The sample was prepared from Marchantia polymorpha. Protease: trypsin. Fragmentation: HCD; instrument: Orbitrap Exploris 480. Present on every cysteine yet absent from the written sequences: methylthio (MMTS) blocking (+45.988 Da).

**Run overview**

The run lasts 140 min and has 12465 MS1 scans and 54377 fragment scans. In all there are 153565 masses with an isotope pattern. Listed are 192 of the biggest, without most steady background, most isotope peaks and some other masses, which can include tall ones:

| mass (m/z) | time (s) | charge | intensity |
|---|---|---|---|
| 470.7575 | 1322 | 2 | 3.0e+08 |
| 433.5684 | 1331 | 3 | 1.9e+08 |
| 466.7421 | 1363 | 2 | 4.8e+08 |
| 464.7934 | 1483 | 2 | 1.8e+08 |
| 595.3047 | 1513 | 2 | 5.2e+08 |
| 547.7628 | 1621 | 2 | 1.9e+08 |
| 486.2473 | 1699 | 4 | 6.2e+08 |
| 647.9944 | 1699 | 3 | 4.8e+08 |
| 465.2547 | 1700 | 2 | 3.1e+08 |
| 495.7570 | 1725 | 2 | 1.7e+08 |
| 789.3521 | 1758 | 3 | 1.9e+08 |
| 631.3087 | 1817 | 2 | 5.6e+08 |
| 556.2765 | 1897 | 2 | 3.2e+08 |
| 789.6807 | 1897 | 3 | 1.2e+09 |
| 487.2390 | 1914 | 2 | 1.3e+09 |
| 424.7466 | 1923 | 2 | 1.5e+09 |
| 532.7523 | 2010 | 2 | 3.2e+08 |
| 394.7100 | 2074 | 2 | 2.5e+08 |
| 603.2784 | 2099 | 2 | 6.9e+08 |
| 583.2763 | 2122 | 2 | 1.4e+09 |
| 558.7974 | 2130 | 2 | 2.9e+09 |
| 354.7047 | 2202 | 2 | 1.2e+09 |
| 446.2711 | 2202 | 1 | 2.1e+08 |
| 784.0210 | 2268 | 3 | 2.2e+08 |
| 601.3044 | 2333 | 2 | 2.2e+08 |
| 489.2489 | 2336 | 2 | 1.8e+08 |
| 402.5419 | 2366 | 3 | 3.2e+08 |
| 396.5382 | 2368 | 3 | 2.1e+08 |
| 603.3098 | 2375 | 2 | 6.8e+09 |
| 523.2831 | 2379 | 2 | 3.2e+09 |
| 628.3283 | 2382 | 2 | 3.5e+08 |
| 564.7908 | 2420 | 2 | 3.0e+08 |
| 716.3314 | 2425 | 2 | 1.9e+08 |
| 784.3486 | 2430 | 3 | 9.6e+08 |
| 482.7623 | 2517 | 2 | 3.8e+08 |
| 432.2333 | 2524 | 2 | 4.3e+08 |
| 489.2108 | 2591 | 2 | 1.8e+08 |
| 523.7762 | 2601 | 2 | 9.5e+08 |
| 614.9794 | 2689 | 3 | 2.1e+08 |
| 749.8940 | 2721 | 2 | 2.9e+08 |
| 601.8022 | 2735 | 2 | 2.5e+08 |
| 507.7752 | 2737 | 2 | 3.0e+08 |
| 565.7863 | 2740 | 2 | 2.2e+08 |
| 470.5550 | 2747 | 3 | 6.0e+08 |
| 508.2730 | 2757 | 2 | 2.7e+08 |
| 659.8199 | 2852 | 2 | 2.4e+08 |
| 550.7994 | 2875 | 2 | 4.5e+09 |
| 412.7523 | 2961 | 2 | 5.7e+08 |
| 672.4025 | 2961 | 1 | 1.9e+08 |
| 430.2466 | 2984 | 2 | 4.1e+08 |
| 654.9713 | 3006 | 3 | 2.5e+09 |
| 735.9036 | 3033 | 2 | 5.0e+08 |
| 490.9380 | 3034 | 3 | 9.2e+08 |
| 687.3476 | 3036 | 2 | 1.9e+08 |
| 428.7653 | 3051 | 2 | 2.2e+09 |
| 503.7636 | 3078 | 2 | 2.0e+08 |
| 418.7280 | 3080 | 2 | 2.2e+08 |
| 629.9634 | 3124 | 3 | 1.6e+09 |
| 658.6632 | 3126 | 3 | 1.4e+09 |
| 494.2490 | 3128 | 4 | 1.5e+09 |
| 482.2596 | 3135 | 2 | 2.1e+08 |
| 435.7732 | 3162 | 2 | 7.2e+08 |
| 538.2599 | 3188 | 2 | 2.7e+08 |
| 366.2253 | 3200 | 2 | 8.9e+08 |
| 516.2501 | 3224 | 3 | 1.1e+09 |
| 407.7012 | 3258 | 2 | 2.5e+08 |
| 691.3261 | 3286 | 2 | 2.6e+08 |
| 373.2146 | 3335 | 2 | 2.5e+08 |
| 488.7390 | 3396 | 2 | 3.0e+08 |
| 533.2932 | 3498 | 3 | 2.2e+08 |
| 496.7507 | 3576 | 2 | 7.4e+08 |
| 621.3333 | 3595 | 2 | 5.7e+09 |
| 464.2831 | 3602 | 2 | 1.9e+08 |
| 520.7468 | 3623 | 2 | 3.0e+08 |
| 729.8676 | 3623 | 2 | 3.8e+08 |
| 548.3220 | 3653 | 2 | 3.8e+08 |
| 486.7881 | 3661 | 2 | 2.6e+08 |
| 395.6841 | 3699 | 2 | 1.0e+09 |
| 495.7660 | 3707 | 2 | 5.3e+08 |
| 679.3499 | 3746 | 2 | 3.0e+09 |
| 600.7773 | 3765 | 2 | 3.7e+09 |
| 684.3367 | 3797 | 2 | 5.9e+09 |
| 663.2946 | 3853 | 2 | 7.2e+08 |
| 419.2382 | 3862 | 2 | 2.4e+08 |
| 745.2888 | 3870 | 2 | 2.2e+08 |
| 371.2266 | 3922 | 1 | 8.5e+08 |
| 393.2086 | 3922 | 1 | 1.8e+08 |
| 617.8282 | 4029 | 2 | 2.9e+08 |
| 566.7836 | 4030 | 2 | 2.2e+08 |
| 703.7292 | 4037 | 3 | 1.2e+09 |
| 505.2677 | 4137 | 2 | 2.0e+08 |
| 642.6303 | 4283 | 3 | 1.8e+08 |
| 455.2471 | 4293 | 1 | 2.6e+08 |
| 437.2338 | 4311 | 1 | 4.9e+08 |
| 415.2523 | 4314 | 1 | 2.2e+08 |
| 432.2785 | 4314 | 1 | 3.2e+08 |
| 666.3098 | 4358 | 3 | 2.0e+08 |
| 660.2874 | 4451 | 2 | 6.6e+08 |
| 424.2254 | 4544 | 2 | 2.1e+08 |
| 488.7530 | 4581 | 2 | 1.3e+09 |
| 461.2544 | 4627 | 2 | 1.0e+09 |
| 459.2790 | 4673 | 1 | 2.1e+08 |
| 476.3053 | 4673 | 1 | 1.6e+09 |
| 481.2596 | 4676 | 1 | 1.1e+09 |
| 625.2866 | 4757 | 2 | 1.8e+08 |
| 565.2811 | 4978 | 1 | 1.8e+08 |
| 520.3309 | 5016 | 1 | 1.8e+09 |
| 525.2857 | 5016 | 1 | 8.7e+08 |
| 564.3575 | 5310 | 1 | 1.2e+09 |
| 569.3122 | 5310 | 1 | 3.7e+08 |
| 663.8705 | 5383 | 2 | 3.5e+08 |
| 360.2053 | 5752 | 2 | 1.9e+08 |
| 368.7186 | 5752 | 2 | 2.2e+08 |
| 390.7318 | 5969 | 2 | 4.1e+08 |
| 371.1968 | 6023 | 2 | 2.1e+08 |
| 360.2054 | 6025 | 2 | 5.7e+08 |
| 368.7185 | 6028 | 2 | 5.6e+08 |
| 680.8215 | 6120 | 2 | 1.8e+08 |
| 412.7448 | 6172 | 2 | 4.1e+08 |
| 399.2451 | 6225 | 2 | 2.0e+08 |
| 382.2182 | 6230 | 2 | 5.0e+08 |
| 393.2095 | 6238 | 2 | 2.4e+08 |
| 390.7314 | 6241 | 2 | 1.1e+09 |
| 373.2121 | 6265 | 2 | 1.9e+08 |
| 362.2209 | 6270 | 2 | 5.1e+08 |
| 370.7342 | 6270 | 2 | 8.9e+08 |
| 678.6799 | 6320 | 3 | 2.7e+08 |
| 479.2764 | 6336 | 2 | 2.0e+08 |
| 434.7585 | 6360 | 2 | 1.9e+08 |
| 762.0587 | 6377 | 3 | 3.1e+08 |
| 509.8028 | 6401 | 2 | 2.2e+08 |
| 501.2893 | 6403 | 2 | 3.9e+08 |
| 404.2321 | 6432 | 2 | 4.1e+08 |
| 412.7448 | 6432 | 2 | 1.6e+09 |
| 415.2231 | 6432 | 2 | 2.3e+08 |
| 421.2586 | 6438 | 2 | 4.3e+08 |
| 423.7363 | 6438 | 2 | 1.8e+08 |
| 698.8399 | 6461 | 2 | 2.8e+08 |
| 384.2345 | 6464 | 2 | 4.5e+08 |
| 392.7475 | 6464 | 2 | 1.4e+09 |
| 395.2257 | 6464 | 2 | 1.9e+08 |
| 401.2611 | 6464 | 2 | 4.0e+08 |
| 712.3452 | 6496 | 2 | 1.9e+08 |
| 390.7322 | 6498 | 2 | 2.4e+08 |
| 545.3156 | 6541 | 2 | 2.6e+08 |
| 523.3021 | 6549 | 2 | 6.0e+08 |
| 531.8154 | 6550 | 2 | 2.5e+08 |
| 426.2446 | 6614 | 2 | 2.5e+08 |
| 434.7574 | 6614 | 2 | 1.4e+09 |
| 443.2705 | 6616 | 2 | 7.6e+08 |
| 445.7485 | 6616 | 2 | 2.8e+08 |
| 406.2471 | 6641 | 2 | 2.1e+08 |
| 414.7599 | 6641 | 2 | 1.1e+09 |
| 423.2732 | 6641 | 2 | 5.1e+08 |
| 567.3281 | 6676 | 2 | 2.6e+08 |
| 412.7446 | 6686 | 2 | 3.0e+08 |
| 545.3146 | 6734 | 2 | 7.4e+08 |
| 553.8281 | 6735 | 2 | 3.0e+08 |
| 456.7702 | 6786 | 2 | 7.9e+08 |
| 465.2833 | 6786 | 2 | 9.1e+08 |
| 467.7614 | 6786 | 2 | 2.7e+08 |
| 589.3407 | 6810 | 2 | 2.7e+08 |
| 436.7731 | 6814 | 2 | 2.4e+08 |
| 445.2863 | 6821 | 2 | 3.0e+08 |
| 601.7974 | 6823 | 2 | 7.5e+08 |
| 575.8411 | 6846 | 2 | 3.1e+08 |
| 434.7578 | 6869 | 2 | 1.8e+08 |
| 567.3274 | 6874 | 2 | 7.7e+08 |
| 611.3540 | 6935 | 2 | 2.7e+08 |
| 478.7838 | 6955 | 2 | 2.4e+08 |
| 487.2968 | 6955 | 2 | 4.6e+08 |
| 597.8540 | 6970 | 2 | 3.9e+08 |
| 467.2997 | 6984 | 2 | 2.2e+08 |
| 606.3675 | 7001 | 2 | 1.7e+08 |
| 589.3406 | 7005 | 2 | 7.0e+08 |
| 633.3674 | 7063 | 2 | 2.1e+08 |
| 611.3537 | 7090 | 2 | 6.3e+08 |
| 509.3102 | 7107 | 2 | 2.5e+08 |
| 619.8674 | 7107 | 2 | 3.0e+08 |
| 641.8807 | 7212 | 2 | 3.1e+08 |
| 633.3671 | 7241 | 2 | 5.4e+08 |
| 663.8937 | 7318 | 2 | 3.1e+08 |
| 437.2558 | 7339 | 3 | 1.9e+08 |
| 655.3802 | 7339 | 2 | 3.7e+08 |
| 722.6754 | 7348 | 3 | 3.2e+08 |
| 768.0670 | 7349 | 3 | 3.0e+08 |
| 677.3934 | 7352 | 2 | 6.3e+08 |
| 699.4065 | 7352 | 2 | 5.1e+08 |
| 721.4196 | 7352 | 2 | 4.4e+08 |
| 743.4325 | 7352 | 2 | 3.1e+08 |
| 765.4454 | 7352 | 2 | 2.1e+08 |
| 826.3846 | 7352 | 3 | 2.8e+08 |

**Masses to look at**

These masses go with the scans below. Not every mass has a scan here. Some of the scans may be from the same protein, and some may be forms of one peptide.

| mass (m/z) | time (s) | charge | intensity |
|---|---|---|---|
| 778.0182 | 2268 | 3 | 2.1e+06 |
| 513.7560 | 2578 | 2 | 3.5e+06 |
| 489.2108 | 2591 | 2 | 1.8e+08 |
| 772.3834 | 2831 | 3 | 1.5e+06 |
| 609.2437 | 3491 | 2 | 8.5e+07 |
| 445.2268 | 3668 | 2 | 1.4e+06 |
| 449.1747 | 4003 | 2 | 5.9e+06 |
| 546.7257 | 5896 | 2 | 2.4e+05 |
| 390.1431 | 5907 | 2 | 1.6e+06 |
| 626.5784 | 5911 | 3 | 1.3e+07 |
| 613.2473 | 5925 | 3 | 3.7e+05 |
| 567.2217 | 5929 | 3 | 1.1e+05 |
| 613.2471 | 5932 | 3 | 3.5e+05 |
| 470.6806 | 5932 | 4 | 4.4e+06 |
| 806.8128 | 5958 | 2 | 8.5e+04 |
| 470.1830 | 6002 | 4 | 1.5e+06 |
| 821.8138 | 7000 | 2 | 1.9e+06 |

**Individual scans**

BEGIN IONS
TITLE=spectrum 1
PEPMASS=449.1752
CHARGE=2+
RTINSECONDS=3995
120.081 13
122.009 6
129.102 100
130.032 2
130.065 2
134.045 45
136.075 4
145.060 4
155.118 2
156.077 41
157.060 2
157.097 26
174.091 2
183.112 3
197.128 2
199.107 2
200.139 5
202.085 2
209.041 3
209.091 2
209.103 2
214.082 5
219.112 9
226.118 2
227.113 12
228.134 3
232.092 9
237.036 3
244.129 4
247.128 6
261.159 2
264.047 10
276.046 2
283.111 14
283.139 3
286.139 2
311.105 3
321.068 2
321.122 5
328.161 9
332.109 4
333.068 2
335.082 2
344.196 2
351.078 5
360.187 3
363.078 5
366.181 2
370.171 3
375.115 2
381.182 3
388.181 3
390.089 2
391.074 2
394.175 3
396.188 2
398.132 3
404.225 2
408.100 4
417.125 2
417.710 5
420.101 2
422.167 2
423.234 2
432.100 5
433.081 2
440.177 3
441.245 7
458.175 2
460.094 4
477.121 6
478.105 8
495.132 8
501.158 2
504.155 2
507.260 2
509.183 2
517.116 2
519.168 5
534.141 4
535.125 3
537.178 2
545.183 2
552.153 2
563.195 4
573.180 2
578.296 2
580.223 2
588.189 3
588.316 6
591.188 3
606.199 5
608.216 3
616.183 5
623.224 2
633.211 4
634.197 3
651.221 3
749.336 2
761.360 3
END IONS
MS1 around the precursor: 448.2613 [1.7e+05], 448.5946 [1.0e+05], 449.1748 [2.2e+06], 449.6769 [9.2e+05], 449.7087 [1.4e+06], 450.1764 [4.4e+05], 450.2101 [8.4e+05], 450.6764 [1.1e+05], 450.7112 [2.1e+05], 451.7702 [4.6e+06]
ID: GVSGSCNID [0.99]
Protein: Protease 1 (P15636, Achromobacter lyticus), a common contaminant
Marked peaks:
mz,ion
129.102,a2+
134.045,y1+
157.097,b2+
232.092,internal-SGS
247.128,y2+
351.078,internal-SCN
214.082,internal-SGS-H2O
519.168,b6-H2O+
633.211,b7-H2O+
244.129,b3+
408.100,internal-GSCN
651.221,b7+
388.181,b5+
370.171,b5-H2O+
634.197,b7-NH3+
360.187,a5+
283.139,b4-H2O+
623.224,a7+
537.178,b6+
509.183,a6+
226.118,b3-H2O+
333.068,internal-SCN-H2O

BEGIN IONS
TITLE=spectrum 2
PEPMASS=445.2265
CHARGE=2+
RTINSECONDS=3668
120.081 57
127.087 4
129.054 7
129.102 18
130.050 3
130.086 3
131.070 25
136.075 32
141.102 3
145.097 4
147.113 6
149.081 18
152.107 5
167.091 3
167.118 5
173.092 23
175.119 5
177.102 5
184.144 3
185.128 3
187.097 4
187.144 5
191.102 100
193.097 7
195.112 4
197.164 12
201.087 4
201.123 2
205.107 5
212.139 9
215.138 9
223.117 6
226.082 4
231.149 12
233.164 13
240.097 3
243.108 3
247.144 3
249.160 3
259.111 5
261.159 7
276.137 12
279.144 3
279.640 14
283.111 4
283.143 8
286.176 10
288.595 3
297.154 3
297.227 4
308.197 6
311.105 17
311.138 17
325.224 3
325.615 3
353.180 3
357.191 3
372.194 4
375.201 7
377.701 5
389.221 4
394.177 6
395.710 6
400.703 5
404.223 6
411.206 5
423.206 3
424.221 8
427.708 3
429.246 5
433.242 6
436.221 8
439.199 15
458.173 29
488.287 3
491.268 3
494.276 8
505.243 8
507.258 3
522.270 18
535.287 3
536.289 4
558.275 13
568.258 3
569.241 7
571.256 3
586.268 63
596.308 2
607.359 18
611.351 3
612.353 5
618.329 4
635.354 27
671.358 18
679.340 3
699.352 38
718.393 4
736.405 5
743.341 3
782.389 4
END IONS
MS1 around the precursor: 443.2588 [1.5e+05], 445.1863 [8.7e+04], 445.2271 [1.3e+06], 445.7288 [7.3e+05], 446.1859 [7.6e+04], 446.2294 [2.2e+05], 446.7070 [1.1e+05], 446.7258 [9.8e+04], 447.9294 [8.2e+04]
ID: KM[Oxidation]YFLTA [0.98]
Protein: Protease 1 (P15636, Achromobacter lyticus), a common contaminant
Marked peaks:
mz,ion
191.102,y2+
586.268,b4+
120.081,imm(F)
699.352,b5+
136.075,imm(Y)
458.173,internal-M[Oxidation]YF
635.354,b5-CH4SO+
173.092,y2-H2O+
671.358,a5+
522.270,b4-CH4SO+
311.105,internal-M[Oxidation]Y
311.138,internal-YF
439.199,b3+
233.164,internal-FL-CO
558.275,a4+
276.137,b2+
286.176,y3-H2O+
215.138,internal-LT
212.139,b2-CH4SO+
283.143,internal-YF-CO
436.221,precursor-H2O++
424.221,internal-YFL
569.241,b4-NH3+
261.159,internal-FL
375.201,b3-CH4SO+
433.242,y4-H2O+
400.703,b6++
187.144,internal-LT-CO
736.405,b6-CH4SO+
259.111,b2-NH3+
411.206,a3+
283.111,internal-M[Oxidation]Y-CO
782.389,b6-H2O+
571.256,internal-M[Oxidation]YFL
568.258,b4-H2O+
743.341,y6-H2O+
596.308,y5-H2O+

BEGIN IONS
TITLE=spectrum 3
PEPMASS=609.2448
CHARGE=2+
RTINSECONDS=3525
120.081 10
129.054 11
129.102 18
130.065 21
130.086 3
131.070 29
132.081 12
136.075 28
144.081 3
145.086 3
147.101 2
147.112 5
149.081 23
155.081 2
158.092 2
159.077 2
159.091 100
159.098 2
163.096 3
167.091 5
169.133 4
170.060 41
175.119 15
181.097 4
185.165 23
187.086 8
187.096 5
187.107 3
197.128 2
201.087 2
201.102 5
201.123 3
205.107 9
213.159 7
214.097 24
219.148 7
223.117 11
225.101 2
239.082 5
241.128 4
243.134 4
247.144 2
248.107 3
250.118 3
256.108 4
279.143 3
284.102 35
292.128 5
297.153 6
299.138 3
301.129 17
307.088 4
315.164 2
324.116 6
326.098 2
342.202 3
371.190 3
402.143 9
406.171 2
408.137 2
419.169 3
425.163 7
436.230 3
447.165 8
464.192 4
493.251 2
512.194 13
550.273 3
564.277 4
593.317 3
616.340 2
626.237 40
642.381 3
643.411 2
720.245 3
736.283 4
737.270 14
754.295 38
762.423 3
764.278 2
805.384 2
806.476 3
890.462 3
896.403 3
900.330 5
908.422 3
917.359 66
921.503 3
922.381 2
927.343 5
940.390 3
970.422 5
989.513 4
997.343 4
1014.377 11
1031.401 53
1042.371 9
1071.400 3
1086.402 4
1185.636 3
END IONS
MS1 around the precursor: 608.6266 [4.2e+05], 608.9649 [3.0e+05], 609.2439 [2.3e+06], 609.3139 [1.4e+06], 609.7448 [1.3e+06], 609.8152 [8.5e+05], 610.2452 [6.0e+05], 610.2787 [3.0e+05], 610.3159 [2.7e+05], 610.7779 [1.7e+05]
ID: WNYQNSTCR [0.99]
Protein: Protease 1 (P15636, Achromobacter lyticus), a common contaminant
Marked peaks:
mz,ion
159.091,imm(W)
917.359,y7+
1031.401,y8+
626.237,y5+
754.295,y6+
284.102,b2-NH3+
136.075,imm(Y)
301.129,b2+
175.119,y1+
737.270,y6-NH3+
512.194,y4+
1014.377,y8-NH3+
447.165,b3-NH3+
425.163,y3+
324.116,y2+
292.128,internal-YQ
900.330,y7-NH3+
464.192,b3+
307.088,y2-NH3+
736.283,y6-H2O+
158.092,y1-NH3+
408.137,y3-NH3+
406.171,internal-NYQ

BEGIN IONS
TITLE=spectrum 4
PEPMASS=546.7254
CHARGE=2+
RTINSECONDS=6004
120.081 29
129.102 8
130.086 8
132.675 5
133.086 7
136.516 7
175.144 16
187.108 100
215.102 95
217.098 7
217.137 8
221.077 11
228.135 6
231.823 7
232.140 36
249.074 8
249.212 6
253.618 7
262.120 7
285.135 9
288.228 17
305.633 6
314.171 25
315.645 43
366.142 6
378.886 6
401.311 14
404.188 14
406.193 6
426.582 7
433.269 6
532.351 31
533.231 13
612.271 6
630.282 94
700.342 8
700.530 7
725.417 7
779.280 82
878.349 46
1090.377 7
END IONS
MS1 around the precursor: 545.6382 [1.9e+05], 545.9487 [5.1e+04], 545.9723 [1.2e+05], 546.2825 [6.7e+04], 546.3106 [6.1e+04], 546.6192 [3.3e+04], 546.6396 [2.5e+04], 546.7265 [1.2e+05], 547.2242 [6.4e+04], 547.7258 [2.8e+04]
ID: DVVCPEGDGR [0.99]
Protein: Protease 1 (P15636, Achromobacter lyticus), a common contaminant
Marked peaks:
mz,ion
187.108,a2+
215.102,b2+
630.282,y6+
779.280,y7+
878.349,y8+
315.645,y6++
232.140,y2+
314.171,b3+
404.188,y4+
533.231,y5+
221.077,internal-VC-CO
249.074,internal-VC
612.271,y6-H2O+

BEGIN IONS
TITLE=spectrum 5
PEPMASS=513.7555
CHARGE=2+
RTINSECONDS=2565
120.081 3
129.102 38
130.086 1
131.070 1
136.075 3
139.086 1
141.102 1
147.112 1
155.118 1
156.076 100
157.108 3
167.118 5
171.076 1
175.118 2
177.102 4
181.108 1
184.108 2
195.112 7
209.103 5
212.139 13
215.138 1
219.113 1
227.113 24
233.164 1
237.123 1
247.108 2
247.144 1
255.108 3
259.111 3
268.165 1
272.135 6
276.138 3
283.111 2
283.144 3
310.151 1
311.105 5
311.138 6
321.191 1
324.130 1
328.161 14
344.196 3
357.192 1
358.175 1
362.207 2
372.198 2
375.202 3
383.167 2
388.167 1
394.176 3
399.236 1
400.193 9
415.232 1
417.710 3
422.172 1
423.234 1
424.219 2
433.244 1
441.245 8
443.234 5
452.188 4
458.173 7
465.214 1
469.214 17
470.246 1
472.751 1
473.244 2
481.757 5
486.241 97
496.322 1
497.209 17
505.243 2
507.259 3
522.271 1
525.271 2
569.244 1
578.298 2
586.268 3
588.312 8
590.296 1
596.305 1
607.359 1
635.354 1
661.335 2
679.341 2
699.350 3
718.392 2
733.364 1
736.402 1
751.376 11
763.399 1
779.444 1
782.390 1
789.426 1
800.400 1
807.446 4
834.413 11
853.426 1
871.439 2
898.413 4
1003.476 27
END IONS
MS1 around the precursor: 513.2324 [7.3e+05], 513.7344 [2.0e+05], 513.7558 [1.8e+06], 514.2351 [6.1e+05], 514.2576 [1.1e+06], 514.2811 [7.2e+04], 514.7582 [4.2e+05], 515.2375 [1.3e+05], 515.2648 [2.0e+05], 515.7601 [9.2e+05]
Against scan 2, the neutral mass is about 137.06 Da heavier. Shared peaks include that scan's b2+, b4+ and b5+. Shifted by that mass: scan 2's y2+ to 328.161 (y3+ here).
ID: KM[Oxidation]YFLTAH [0.99]
Protein: Protease 1 (P15636, Achromobacter lyticus), a common contaminant
Marked peaks:
mz,ion
156.076,y1+
227.113,y2+
328.161,y3+
212.139,b2-CH4SO+
751.376,y6+
834.413,y7-CH4SO+
441.245,y4+
588.312,y5+
458.173,internal-M[Oxidation]YF
481.757,precursor-CH4SO++
209.103,y2-H2O+
898.413,y7+
120.081,imm(F)
136.075,imm(Y)
276.138,b2+
375.202,b3-CH4SO+
586.268,b4+
344.196,internal-FLT-H2O
259.111,b2-NH3+
699.350,b5+
505.243,precursor-NH3++
871.439,b7+
424.219,internal-YFL
525.271,internal-YFLT
362.207,internal-FLT
522.271,b4-CH4SO+
423.234,y4-H2O+
733.364,y6-H2O+
853.426,b7-H2O+
635.354,b5-CH4SO+
310.151,y3-H2O+
736.402,b6-CH4SO+
800.400,b6+
433.244,internal-FLTA
569.244,b4-NH3+
782.390,b6-H2O+
422.172,b3-NH3+

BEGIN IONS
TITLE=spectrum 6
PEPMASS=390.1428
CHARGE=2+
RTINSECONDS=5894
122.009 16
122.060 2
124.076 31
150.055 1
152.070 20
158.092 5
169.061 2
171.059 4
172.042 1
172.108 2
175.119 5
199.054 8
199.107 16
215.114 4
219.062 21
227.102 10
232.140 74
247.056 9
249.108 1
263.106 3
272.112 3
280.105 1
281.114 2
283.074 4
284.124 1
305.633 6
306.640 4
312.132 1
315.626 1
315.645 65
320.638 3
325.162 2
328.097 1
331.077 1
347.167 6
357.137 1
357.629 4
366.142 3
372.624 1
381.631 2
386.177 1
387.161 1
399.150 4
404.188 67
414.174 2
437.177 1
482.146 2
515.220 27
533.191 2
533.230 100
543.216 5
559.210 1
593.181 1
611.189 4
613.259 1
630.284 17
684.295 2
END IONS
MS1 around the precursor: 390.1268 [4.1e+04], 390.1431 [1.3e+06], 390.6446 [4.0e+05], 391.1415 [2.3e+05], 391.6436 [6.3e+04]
Compared with scan 4, this peptide measures about 313.17 Da lighter. Shared peaks include that scan's y2+, y4+, y5+, y6+ and y6++.
ID: CPEGDGR [0.99]
Protein: Protease 1 (P15636, Achromobacter lyticus), a common contaminant
Marked peaks:
mz,ion
533.230,y5+
232.140,y2+
404.188,y4+
315.645,y6++
515.220,y5-H2O+
219.062,a2+
630.284,y6+
199.107,internal-PE-CO
122.009,a1+
227.102,internal-PE
247.056,b2+
347.167,y3+
158.092,y1-NH3+
175.119,y1+
306.640,y6-H2O++
215.114,y2-NH3+
399.150,internal-PEGD
381.631,precursor-NH3++
387.161,y4-NH3+
386.177,y4-H2O+
284.124,internal-PEG
613.259,y6-NH3+

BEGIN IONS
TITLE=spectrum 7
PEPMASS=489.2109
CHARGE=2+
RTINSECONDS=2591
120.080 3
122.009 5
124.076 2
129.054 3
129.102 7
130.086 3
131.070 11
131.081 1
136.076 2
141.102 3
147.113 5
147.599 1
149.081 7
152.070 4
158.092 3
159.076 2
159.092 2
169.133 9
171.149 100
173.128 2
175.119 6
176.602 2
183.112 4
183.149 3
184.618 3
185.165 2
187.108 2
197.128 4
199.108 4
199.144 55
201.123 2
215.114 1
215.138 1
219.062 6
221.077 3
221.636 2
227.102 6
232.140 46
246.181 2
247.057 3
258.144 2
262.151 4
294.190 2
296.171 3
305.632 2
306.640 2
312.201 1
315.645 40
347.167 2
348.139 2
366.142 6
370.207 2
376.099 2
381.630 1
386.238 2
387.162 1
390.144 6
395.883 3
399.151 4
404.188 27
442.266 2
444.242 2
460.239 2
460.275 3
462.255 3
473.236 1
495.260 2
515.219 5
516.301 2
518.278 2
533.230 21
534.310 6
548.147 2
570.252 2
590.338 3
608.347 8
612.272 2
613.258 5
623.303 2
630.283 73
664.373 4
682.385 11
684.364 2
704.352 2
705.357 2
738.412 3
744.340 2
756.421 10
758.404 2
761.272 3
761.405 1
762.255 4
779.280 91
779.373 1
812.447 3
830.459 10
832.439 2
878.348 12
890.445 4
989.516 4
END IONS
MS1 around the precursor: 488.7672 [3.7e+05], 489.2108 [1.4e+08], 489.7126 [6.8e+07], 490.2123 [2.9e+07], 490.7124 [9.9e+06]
Relative to scan 4, this peptide measures about 115.03 Da lighter. Recurring here: scan 4's y2+, y4+, y5+, y6+, y6++, y7+ and y8+. Shifted by that mass: that scan's b3+ to 199.144 (b2+ here).
ID: VVCPEGDGR [0.99]
Protein: Protease 1 (P15636, Achromobacter lyticus), a common contaminant
Marked peaks:
mz,ion
171.149,a2+
779.280,y7+
630.283,y6+
199.144,b2+
232.140,y2+
315.645,y6++
404.188,y4+
533.230,y5+
878.348,y8+
390.144,y7++
227.102,internal-PE
219.062,internal-CP-CO
175.119,y1+
515.219,y5-H2O+
199.108,internal-PE-CO
399.151,internal-PEGD
762.255,y7-NH3+
247.057,internal-CP
158.092,y1-NH3+
761.272,y7-H2O+
612.272,y6-H2O+
347.167,y3+
306.640,y6-H2O++
348.139,b3+
376.099,internal-CPE
381.630,y7-NH3++
215.114,y2-NH3+
387.162,y4-NH3+

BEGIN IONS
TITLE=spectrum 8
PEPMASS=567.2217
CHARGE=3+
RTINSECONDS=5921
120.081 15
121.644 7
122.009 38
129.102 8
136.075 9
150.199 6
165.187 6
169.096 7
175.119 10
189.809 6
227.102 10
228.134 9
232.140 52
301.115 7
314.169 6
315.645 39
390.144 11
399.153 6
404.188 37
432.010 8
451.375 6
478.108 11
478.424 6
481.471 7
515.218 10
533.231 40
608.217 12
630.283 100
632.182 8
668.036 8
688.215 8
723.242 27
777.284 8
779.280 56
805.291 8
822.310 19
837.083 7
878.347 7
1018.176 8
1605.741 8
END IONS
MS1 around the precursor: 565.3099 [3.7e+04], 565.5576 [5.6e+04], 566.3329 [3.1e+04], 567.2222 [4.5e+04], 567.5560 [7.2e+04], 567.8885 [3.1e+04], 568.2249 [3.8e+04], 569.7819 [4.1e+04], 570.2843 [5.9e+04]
Relative to scan 4, the neutral mass is about 607.21 Da heavier. The peaks in common include scan 4's y2+, y4+, y5+, y6+, y6++, y7+ and y8+. Shifted by that mass: that scan's b2+ to 822.310 (b8+ here).
ID: SGSCNIDVVCPEGDGR [0.99]
Protein: Protease 1 (P15636, Achromobacter lyticus), a common contaminant
Marked peaks:
mz,ion
630.283,y6+
779.280,y7+
232.140,y2+
533.231,y5+
315.645,y6++
404.188,y4+
723.242,b7+
822.310,b8+
608.217,b6+
478.108,b5-NH3+
390.144,y7++
175.119,y1+
227.102,internal-PE
515.218,y5-H2O+
228.134,internal-NI
805.291,b8-NH3+
878.347,y8+
399.153,internal-PEGD
314.169,internal-DVV

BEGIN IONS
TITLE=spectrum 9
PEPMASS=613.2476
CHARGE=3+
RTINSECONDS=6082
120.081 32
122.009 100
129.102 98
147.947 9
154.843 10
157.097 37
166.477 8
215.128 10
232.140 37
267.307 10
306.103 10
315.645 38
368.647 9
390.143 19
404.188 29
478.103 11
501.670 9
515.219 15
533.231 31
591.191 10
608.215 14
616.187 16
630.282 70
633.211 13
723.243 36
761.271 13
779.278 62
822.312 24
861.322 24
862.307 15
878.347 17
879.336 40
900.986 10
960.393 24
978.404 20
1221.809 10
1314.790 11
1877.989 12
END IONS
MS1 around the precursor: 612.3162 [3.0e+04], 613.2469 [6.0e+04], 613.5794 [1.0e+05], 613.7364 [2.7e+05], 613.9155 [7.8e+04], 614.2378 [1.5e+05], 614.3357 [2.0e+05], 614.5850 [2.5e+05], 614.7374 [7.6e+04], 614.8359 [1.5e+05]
ID: GVSGS[Dehydrated]CNIDVVCPEGDGR [0.45]; else GVS[Dehydrated]GSCNIDVVCPEGDGR [0.40]
Protein: Protease 1 (P15636, Achromobacter lyticus), a common contaminant
Marked peaks (top candidate):
mz,ion
129.102,a2+
630.282,y6+
779.278,y7+
315.645,y6++
232.140,y2+
157.097,b2+
533.231,y5+
404.188,y4+
960.393,b10+
861.322,b9+
390.143,y7++
878.347,y8+
616.187,b7-NH3+
515.219,y5-H2O+
633.211,b7+
761.271,y7-H2O+

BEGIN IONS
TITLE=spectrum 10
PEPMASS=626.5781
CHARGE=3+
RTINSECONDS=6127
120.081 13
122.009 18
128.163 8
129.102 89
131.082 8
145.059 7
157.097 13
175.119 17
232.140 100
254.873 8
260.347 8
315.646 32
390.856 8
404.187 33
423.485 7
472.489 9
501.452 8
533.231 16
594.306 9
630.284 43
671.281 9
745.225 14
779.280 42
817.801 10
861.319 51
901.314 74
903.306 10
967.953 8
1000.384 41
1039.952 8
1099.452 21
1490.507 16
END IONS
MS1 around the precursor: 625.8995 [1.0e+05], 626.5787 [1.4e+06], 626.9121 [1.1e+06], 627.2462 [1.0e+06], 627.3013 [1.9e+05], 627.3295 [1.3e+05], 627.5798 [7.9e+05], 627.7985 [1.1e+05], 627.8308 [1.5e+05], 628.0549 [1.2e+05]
Against scan 8, this peptide measures about 178.07 Da heavier. Recurring here: scan 8's y1+, y2+, y4+, y5+, y6+, y6++ and y7+. Shifted by that mass: scan 8's b7+ to 901.314 (b9+ here), b8+ to 1000.384 (b10+ here).
ID: GVSGSCNIDVVCPEGDGR + a sodium ion in place of a proton (+21.982 Da) (site open) [0.90]
Protein: Protease 1 (P15636, Achromobacter lyticus), a common contaminant
Marked peaks:
mz,ion
232.140,y2+
129.102,a2+
901.314,b9+
861.319,y16++
630.284,y6+
779.280,y7+
1000.384,b10+
404.187,y4+
315.646,y6++
1099.452,b11+
175.119,y1+
533.231,y5+
157.097,b2+
817.801,y15++
671.281,y12++
145.059,internal-SG

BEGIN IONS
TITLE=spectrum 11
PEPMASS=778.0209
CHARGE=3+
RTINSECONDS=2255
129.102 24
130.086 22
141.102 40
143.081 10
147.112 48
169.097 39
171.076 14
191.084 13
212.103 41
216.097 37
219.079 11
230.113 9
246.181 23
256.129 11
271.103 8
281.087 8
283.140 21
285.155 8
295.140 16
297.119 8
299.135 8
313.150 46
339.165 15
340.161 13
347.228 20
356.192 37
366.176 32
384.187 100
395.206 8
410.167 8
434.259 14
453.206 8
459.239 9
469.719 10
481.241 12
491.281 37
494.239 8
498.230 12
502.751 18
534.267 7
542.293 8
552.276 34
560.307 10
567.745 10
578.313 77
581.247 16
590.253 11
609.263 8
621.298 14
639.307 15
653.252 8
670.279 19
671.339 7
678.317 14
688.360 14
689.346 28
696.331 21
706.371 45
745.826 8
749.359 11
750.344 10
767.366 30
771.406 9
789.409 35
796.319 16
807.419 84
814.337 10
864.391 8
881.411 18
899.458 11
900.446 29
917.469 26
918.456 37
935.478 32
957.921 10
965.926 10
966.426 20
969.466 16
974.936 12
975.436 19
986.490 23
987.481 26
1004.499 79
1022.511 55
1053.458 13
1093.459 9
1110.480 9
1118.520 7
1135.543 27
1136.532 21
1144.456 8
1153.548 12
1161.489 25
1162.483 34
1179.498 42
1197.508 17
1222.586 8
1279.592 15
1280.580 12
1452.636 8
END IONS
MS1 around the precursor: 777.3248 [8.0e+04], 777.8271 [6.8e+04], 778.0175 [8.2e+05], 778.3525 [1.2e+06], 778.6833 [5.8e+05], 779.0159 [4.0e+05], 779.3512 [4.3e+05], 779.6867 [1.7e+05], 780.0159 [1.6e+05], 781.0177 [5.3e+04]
ID: APNTPASGANGDGSMS[Dehydrated]QTQSGSTVK [0.45]; else APNTPASGANGDGSMSQT[Dehydrated]QSGSTVK [0.25]; else APNTPASGANGDGS[Dehydrated]MSQTQSGSTVK [0.15]
Protein: Protease 1 (P15636, Achromobacter lyticus), a common contaminant
Marked peaks (top candidate):
mz,ion
384.187,b4+
807.419,y8+
1004.499,y10+
578.313,y6+
147.112,y1+
313.150,internal-PNT
706.371,y7+
1179.498,b14-H2O+
212.103,internal-PN
141.102,a2+
169.097,b2+
918.456,y9-NH3+
491.281,y5+
216.097,internal-NT
356.192,a4+
789.409,y8-H2O+
552.276,b6+
935.478,y9+
366.176,b4-H2O+
767.366,b9+
689.346,y7-NH3+
1135.543,y11+
987.481,y10-NH3+
917.469,y9-H2O+
129.102,y1-H2O+
246.181,y2+
986.490,y10-H2O+
130.086,y1-NH3+
283.140,b3+
696.331,b8+
347.228,y3+
966.426,y21-NH3++
975.436,y21++ 13C
881.411,b10+
502.751,y10++
1197.508,b14+
295.140,internal-PNT-H2O
1279.592,y13+
639.307,b7+
678.317,b8-H2O+
434.259,y4+
621.298,b7-H2O+
688.360,y7-H2O+
1053.458,b12+
191.084,internal-SM-CO
481.241,b5+
974.936,y21++
498.230,internal-PASGAN
749.359,b9-H2O+
219.079,internal-SM
256.129,internal-PAS
965.926,y21-H2O++
560.307,y6-H2O+
750.344,b9-NH3+
1093.459,b13-NH3+
459.239,y9-H2O++
230.113,internal-QT
1110.480,b13+
395.206,y8-H2O++
494.239,y10-NH3++
864.391,b10-NH3+
299.135,internal-S[Dehydrated]QT
1118.520,y11-NH3+
534.267,b6-H2O+

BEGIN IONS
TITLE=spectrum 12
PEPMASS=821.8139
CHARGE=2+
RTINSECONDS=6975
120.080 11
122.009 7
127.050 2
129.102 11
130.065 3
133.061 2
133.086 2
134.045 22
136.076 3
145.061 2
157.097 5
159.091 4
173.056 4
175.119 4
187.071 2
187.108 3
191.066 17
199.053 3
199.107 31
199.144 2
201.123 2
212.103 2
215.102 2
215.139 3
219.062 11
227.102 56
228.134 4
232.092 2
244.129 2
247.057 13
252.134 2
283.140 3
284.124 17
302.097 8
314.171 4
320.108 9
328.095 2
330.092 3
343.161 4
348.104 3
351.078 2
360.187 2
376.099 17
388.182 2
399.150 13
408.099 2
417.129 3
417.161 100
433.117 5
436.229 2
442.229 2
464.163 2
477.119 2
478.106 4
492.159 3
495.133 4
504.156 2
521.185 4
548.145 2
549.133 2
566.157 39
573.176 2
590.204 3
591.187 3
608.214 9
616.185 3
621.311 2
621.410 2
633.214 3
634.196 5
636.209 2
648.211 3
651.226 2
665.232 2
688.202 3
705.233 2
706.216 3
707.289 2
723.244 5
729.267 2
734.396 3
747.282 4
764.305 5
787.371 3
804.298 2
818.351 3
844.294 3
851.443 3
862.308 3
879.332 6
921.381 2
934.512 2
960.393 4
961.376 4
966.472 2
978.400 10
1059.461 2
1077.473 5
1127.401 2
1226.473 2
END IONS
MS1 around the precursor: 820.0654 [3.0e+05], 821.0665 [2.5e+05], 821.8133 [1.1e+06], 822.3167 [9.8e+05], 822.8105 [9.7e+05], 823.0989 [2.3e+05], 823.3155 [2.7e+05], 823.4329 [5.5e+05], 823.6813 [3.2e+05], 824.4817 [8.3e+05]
Against scan 1, the neutral mass is about 745.28 Da heavier. The peaks in common include that scan's b2+, b3+, b5+, b7+ and y1+.
ID: GVSGSCNIDVVCPEGD [0.99]
Protein: Protease 1 (P15636, Achromobacter lyticus), a common contaminant
Marked peaks:
mz,ion
417.161,y4+
227.102,internal-PE
566.157,y5+
199.107,internal-PE-CO
134.045,y1+
376.099,internal-CPE
191.066,y2+
284.124,internal-PEG
247.057,internal-CP
399.150,y4-H2O+
129.102,a2+
219.062,internal-CP-CO
978.400,b10+
320.108,y3+
302.097,y3-H2O+
879.332,b9+
433.117,internal-CPEG
764.305,b8+
1077.473,b11+
634.196,b7-NH3+
157.097,b2+
228.134,internal-NI
961.376,b10-NH3+
747.282,b8-NH3+
960.393,b10-H2O+
173.056,y2-H2O+
314.171,internal-DVV
343.161,internal-NID
187.108,internal-VS
862.308,b9-NH3+
492.159,internal-CNID
283.140,b4-H2O+
633.214,b7-H2O+
1226.473,b12+
187.071,internal-EG
548.145,y5-H2O+
360.187,a5+
232.092,internal-SGS
388.182,b5+
442.229,internal-NIDV
199.144,internal-VV
244.129,b3+
1059.461,b11-H2O+
665.232,y6+
215.102,internal-DV
408.099,internal-GSCN
464.163,internal-SCNI
351.078,internal-SCN
145.061,internal-SG
127.050,internal-SG-H2O
651.226,b7+

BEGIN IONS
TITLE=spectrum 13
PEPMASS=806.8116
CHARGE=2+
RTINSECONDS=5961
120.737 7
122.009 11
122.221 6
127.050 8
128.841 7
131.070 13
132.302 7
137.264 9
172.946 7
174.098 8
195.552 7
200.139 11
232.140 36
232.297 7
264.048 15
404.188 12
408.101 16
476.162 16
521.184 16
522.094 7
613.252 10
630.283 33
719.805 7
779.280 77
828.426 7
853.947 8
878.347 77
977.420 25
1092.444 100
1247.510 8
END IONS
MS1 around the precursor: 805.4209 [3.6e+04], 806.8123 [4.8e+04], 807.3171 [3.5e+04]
Against scan 8, the neutral mass is about 87.03 Da lighter. Shared peaks include scan 8's y2+, y4+, y6+, y7+ and y8+. Moved by the same mass: scan 8's b6+ to 521.184 (b5+ here).
ID: GSCNIDVVCPEGDGR [0.99]
Protein: Protease 1 (P15636, Achromobacter lyticus), a common contaminant
Marked peaks:
mz,ion
1092.444,y10+
878.347,y8+
779.280,y7+
232.140,y2+
630.283,y6+
977.420,y9+
408.101,b4+
521.184,b5+
264.048,internal-CN
404.188,y4+
613.252,y6-NH3+
127.050,b2-H2O+

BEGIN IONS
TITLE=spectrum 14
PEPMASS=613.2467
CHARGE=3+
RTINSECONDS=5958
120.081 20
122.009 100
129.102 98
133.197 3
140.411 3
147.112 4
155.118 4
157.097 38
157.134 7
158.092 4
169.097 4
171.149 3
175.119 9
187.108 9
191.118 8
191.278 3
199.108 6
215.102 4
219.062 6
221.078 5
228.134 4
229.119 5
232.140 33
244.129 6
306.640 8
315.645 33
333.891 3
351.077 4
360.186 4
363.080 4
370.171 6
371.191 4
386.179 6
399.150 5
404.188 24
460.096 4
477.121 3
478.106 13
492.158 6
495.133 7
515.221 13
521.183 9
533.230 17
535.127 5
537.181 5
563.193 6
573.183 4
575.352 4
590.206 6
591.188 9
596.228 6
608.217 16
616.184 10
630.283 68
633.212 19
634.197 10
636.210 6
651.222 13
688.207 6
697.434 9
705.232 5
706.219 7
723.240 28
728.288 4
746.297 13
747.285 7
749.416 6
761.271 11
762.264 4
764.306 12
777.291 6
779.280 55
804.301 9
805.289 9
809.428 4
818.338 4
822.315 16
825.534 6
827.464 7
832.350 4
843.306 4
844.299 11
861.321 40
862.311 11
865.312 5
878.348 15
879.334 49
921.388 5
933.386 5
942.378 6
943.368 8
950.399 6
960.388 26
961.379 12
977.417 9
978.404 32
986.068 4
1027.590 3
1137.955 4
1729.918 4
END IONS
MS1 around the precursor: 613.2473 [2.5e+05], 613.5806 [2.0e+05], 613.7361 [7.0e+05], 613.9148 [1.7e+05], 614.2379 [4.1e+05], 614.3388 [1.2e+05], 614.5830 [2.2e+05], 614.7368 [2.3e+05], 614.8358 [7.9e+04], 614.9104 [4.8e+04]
ID: unidentified

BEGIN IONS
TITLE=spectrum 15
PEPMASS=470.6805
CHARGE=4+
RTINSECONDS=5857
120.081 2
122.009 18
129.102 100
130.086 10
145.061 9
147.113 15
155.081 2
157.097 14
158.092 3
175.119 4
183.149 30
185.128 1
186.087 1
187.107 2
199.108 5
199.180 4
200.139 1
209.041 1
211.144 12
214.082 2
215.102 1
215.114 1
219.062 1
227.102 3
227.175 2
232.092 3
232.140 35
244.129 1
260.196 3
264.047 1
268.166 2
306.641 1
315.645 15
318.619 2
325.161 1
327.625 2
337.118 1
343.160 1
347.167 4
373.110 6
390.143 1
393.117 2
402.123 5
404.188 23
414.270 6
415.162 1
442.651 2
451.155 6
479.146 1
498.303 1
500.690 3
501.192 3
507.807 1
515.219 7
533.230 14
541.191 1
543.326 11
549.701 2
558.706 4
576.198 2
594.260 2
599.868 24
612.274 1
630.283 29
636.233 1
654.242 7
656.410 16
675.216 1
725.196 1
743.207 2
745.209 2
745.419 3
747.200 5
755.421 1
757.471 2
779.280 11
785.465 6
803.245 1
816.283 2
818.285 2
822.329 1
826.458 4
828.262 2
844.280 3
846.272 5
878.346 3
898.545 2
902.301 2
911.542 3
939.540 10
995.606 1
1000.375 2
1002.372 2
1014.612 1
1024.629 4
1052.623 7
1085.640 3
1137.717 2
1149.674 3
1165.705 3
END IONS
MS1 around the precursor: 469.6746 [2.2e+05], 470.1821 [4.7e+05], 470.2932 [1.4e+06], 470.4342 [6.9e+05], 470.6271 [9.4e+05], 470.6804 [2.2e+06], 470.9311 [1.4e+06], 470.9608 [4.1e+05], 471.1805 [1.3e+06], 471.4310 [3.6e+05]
Relative to scan 10, the neutral mass is about 1.98 Da heavier. Shared peaks include that scan's b2+, y1+, y2+, y4+, y5+, y6+, y6++ and y7+.
ID: GVSGSCNIDVVCPEGDGR, carrying an aluminium ion in place of three protons (+23.958 Da) at an undetermined site [0.90]
Protein: Protease 1 (P15636, Achromobacter lyticus), a common contaminant
Marked peaks:
mz,ion
129.102,a2+
232.140,y2+
630.283,y6+
404.188,y4+
315.645,y6++
533.230,y5+
157.097,b2+
779.280,y7+
145.061,internal-SG
515.219,y5-H2O+
199.108,internal-PE-CO
347.167,y3+
558.706,y10++
175.119,y1+
232.092,internal-SGS
227.102,internal-PE
158.092,y1-NH3+
878.346,y8+
187.107,internal-VS
214.082,internal-SGS-H2O
549.701,y10-H2O++
306.641,y6-H2O++
390.143,y7++
215.114,y2-NH3+
612.274,y6-H2O+
264.047,internal-CN
244.129,b3+

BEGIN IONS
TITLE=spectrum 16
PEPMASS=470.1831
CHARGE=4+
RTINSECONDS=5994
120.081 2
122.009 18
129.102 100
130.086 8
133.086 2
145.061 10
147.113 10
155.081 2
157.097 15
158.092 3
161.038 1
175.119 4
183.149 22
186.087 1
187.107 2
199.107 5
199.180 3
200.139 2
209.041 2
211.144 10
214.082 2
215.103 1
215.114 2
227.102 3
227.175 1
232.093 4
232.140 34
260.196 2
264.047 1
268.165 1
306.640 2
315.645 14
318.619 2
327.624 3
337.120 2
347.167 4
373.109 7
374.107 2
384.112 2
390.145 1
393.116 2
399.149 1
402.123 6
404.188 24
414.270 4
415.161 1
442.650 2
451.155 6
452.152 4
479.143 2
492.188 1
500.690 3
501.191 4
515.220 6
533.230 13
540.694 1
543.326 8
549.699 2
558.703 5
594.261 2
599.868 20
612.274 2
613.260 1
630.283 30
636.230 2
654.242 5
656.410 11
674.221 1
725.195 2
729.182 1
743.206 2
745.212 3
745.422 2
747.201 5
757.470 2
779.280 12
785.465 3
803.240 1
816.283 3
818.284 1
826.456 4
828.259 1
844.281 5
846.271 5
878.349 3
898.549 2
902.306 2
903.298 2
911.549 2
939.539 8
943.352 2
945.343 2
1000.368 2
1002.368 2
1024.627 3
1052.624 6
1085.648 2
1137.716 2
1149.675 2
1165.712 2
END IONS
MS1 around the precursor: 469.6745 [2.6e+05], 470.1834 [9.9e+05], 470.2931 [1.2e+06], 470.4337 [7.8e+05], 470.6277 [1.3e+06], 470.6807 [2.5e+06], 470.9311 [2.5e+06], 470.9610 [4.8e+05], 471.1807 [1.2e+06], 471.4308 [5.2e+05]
The same neutral mass as scan 10, in a different charge state, but 2 min earlier. Recurring here: that scan's b2+, y1+, y2+, y4+, y5+, y6+, y6++ and y7+.
ID: GVSGSCNIDVVCPEGDGR and a sodium ion in place of a proton (+21.982 Da), position not fixed by the fragments [0.90]
Protein: Protease 1 (P15636, Achromobacter lyticus), a common contaminant
Marked peaks:
mz,ion
129.102,a2+
232.140,y2+
630.283,y6+
404.188,y4+
157.097,b2+
315.645,y6++
533.230,y5+
779.280,y7+
145.061,internal-SG
515.220,y5-H2O+
199.107,internal-PE-CO
347.167,y3+
232.093,internal-SGS
175.119,y1+
227.102,internal-PE
878.349,y8+
158.092,y1-NH3+
214.082,internal-SGS-H2O
306.640,y6-H2O++
187.107,internal-VS
215.114,y2-NH3+
612.274,y6-H2O+
613.260,y6-NH3+
264.047,internal-CN
390.145,y7++
399.149,internal-PEGD

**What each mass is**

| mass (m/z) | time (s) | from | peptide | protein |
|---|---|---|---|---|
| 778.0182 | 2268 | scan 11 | APNTPASGANGDGSMS[Dehydrated]QTQSGSTVK (site uncertain) | Protease 1 (P15636) of Achromobacter lyticus, a contaminant |
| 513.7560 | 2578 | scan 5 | KM[Oxidation]YFLTAH | Protease 1 (P15636) of Achromobacter lyticus, a contaminant |
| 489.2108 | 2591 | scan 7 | VVCPEGDGR | Protease 1 (P15636) of Achromobacter lyticus, a contaminant |
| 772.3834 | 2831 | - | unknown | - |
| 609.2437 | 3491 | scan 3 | WNYQNSTCR | Protease 1 (P15636) of Achromobacter lyticus, a contaminant |
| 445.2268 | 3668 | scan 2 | KM[Oxidation]YFLTA | Protease 1 (P15636) of Achromobacter lyticus, a contaminant |
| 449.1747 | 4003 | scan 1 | GVSGSCNID | Protease 1 (P15636) of Achromobacter lyticus, a contaminant |
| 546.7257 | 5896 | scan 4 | DVVCPEGDGR | Protease 1 (P15636) of Achromobacter lyticus, a contaminant |
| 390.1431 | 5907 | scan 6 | CPEGDGR | Protease 1 (P15636) of Achromobacter lyticus, a contaminant |
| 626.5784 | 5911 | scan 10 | GVSGSCNIDVVCPEGDGR with a sodium ion in place of a proton (+21.982 Da) (unlocalised) | Protease 1 (P15636) of Achromobacter lyticus, a contaminant |
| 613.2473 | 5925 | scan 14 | unknown | - |
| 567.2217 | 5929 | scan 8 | SGSCNIDVVCPEGDGR | Protease 1 (P15636) of Achromobacter lyticus, a contaminant |
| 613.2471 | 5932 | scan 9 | GVSGS[Dehydrated]CNIDVVCPEGDGR (site uncertain) | Protease 1 (P15636) of Achromobacter lyticus, a contaminant |
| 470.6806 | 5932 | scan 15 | GVSGSCNIDVVCPEGDGR with an aluminium ion in place of three protons (+23.958 Da); the site is not settled | Protease 1 (P15636) of Achromobacter lyticus, a contaminant |
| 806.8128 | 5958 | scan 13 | GSCNIDVVCPEGDGR | Protease 1 (P15636) of Achromobacter lyticus, a contaminant |
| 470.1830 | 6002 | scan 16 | GVSGSCNIDVVCPEGDGR, carrying a sodium ion in place of a proton (+21.982 Da) at an undetermined site | Protease 1 (P15636) of Achromobacter lyticus, a contaminant |
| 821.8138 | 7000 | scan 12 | GVSGSCNIDVVCPEGD | Protease 1 (P15636) of Achromobacter lyticus, a contaminant |

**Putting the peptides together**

- Scans 1, 2, 3, 4, 5, 6, 7, 8, 9, 10, 11, 12, 13, 15 and 16: 12 peptides of Protease 1 (P15636, Achromobacter lyticus), a common contaminant. These scans cover residues 206-223, 254-261 and 278-311 of its 653 residues.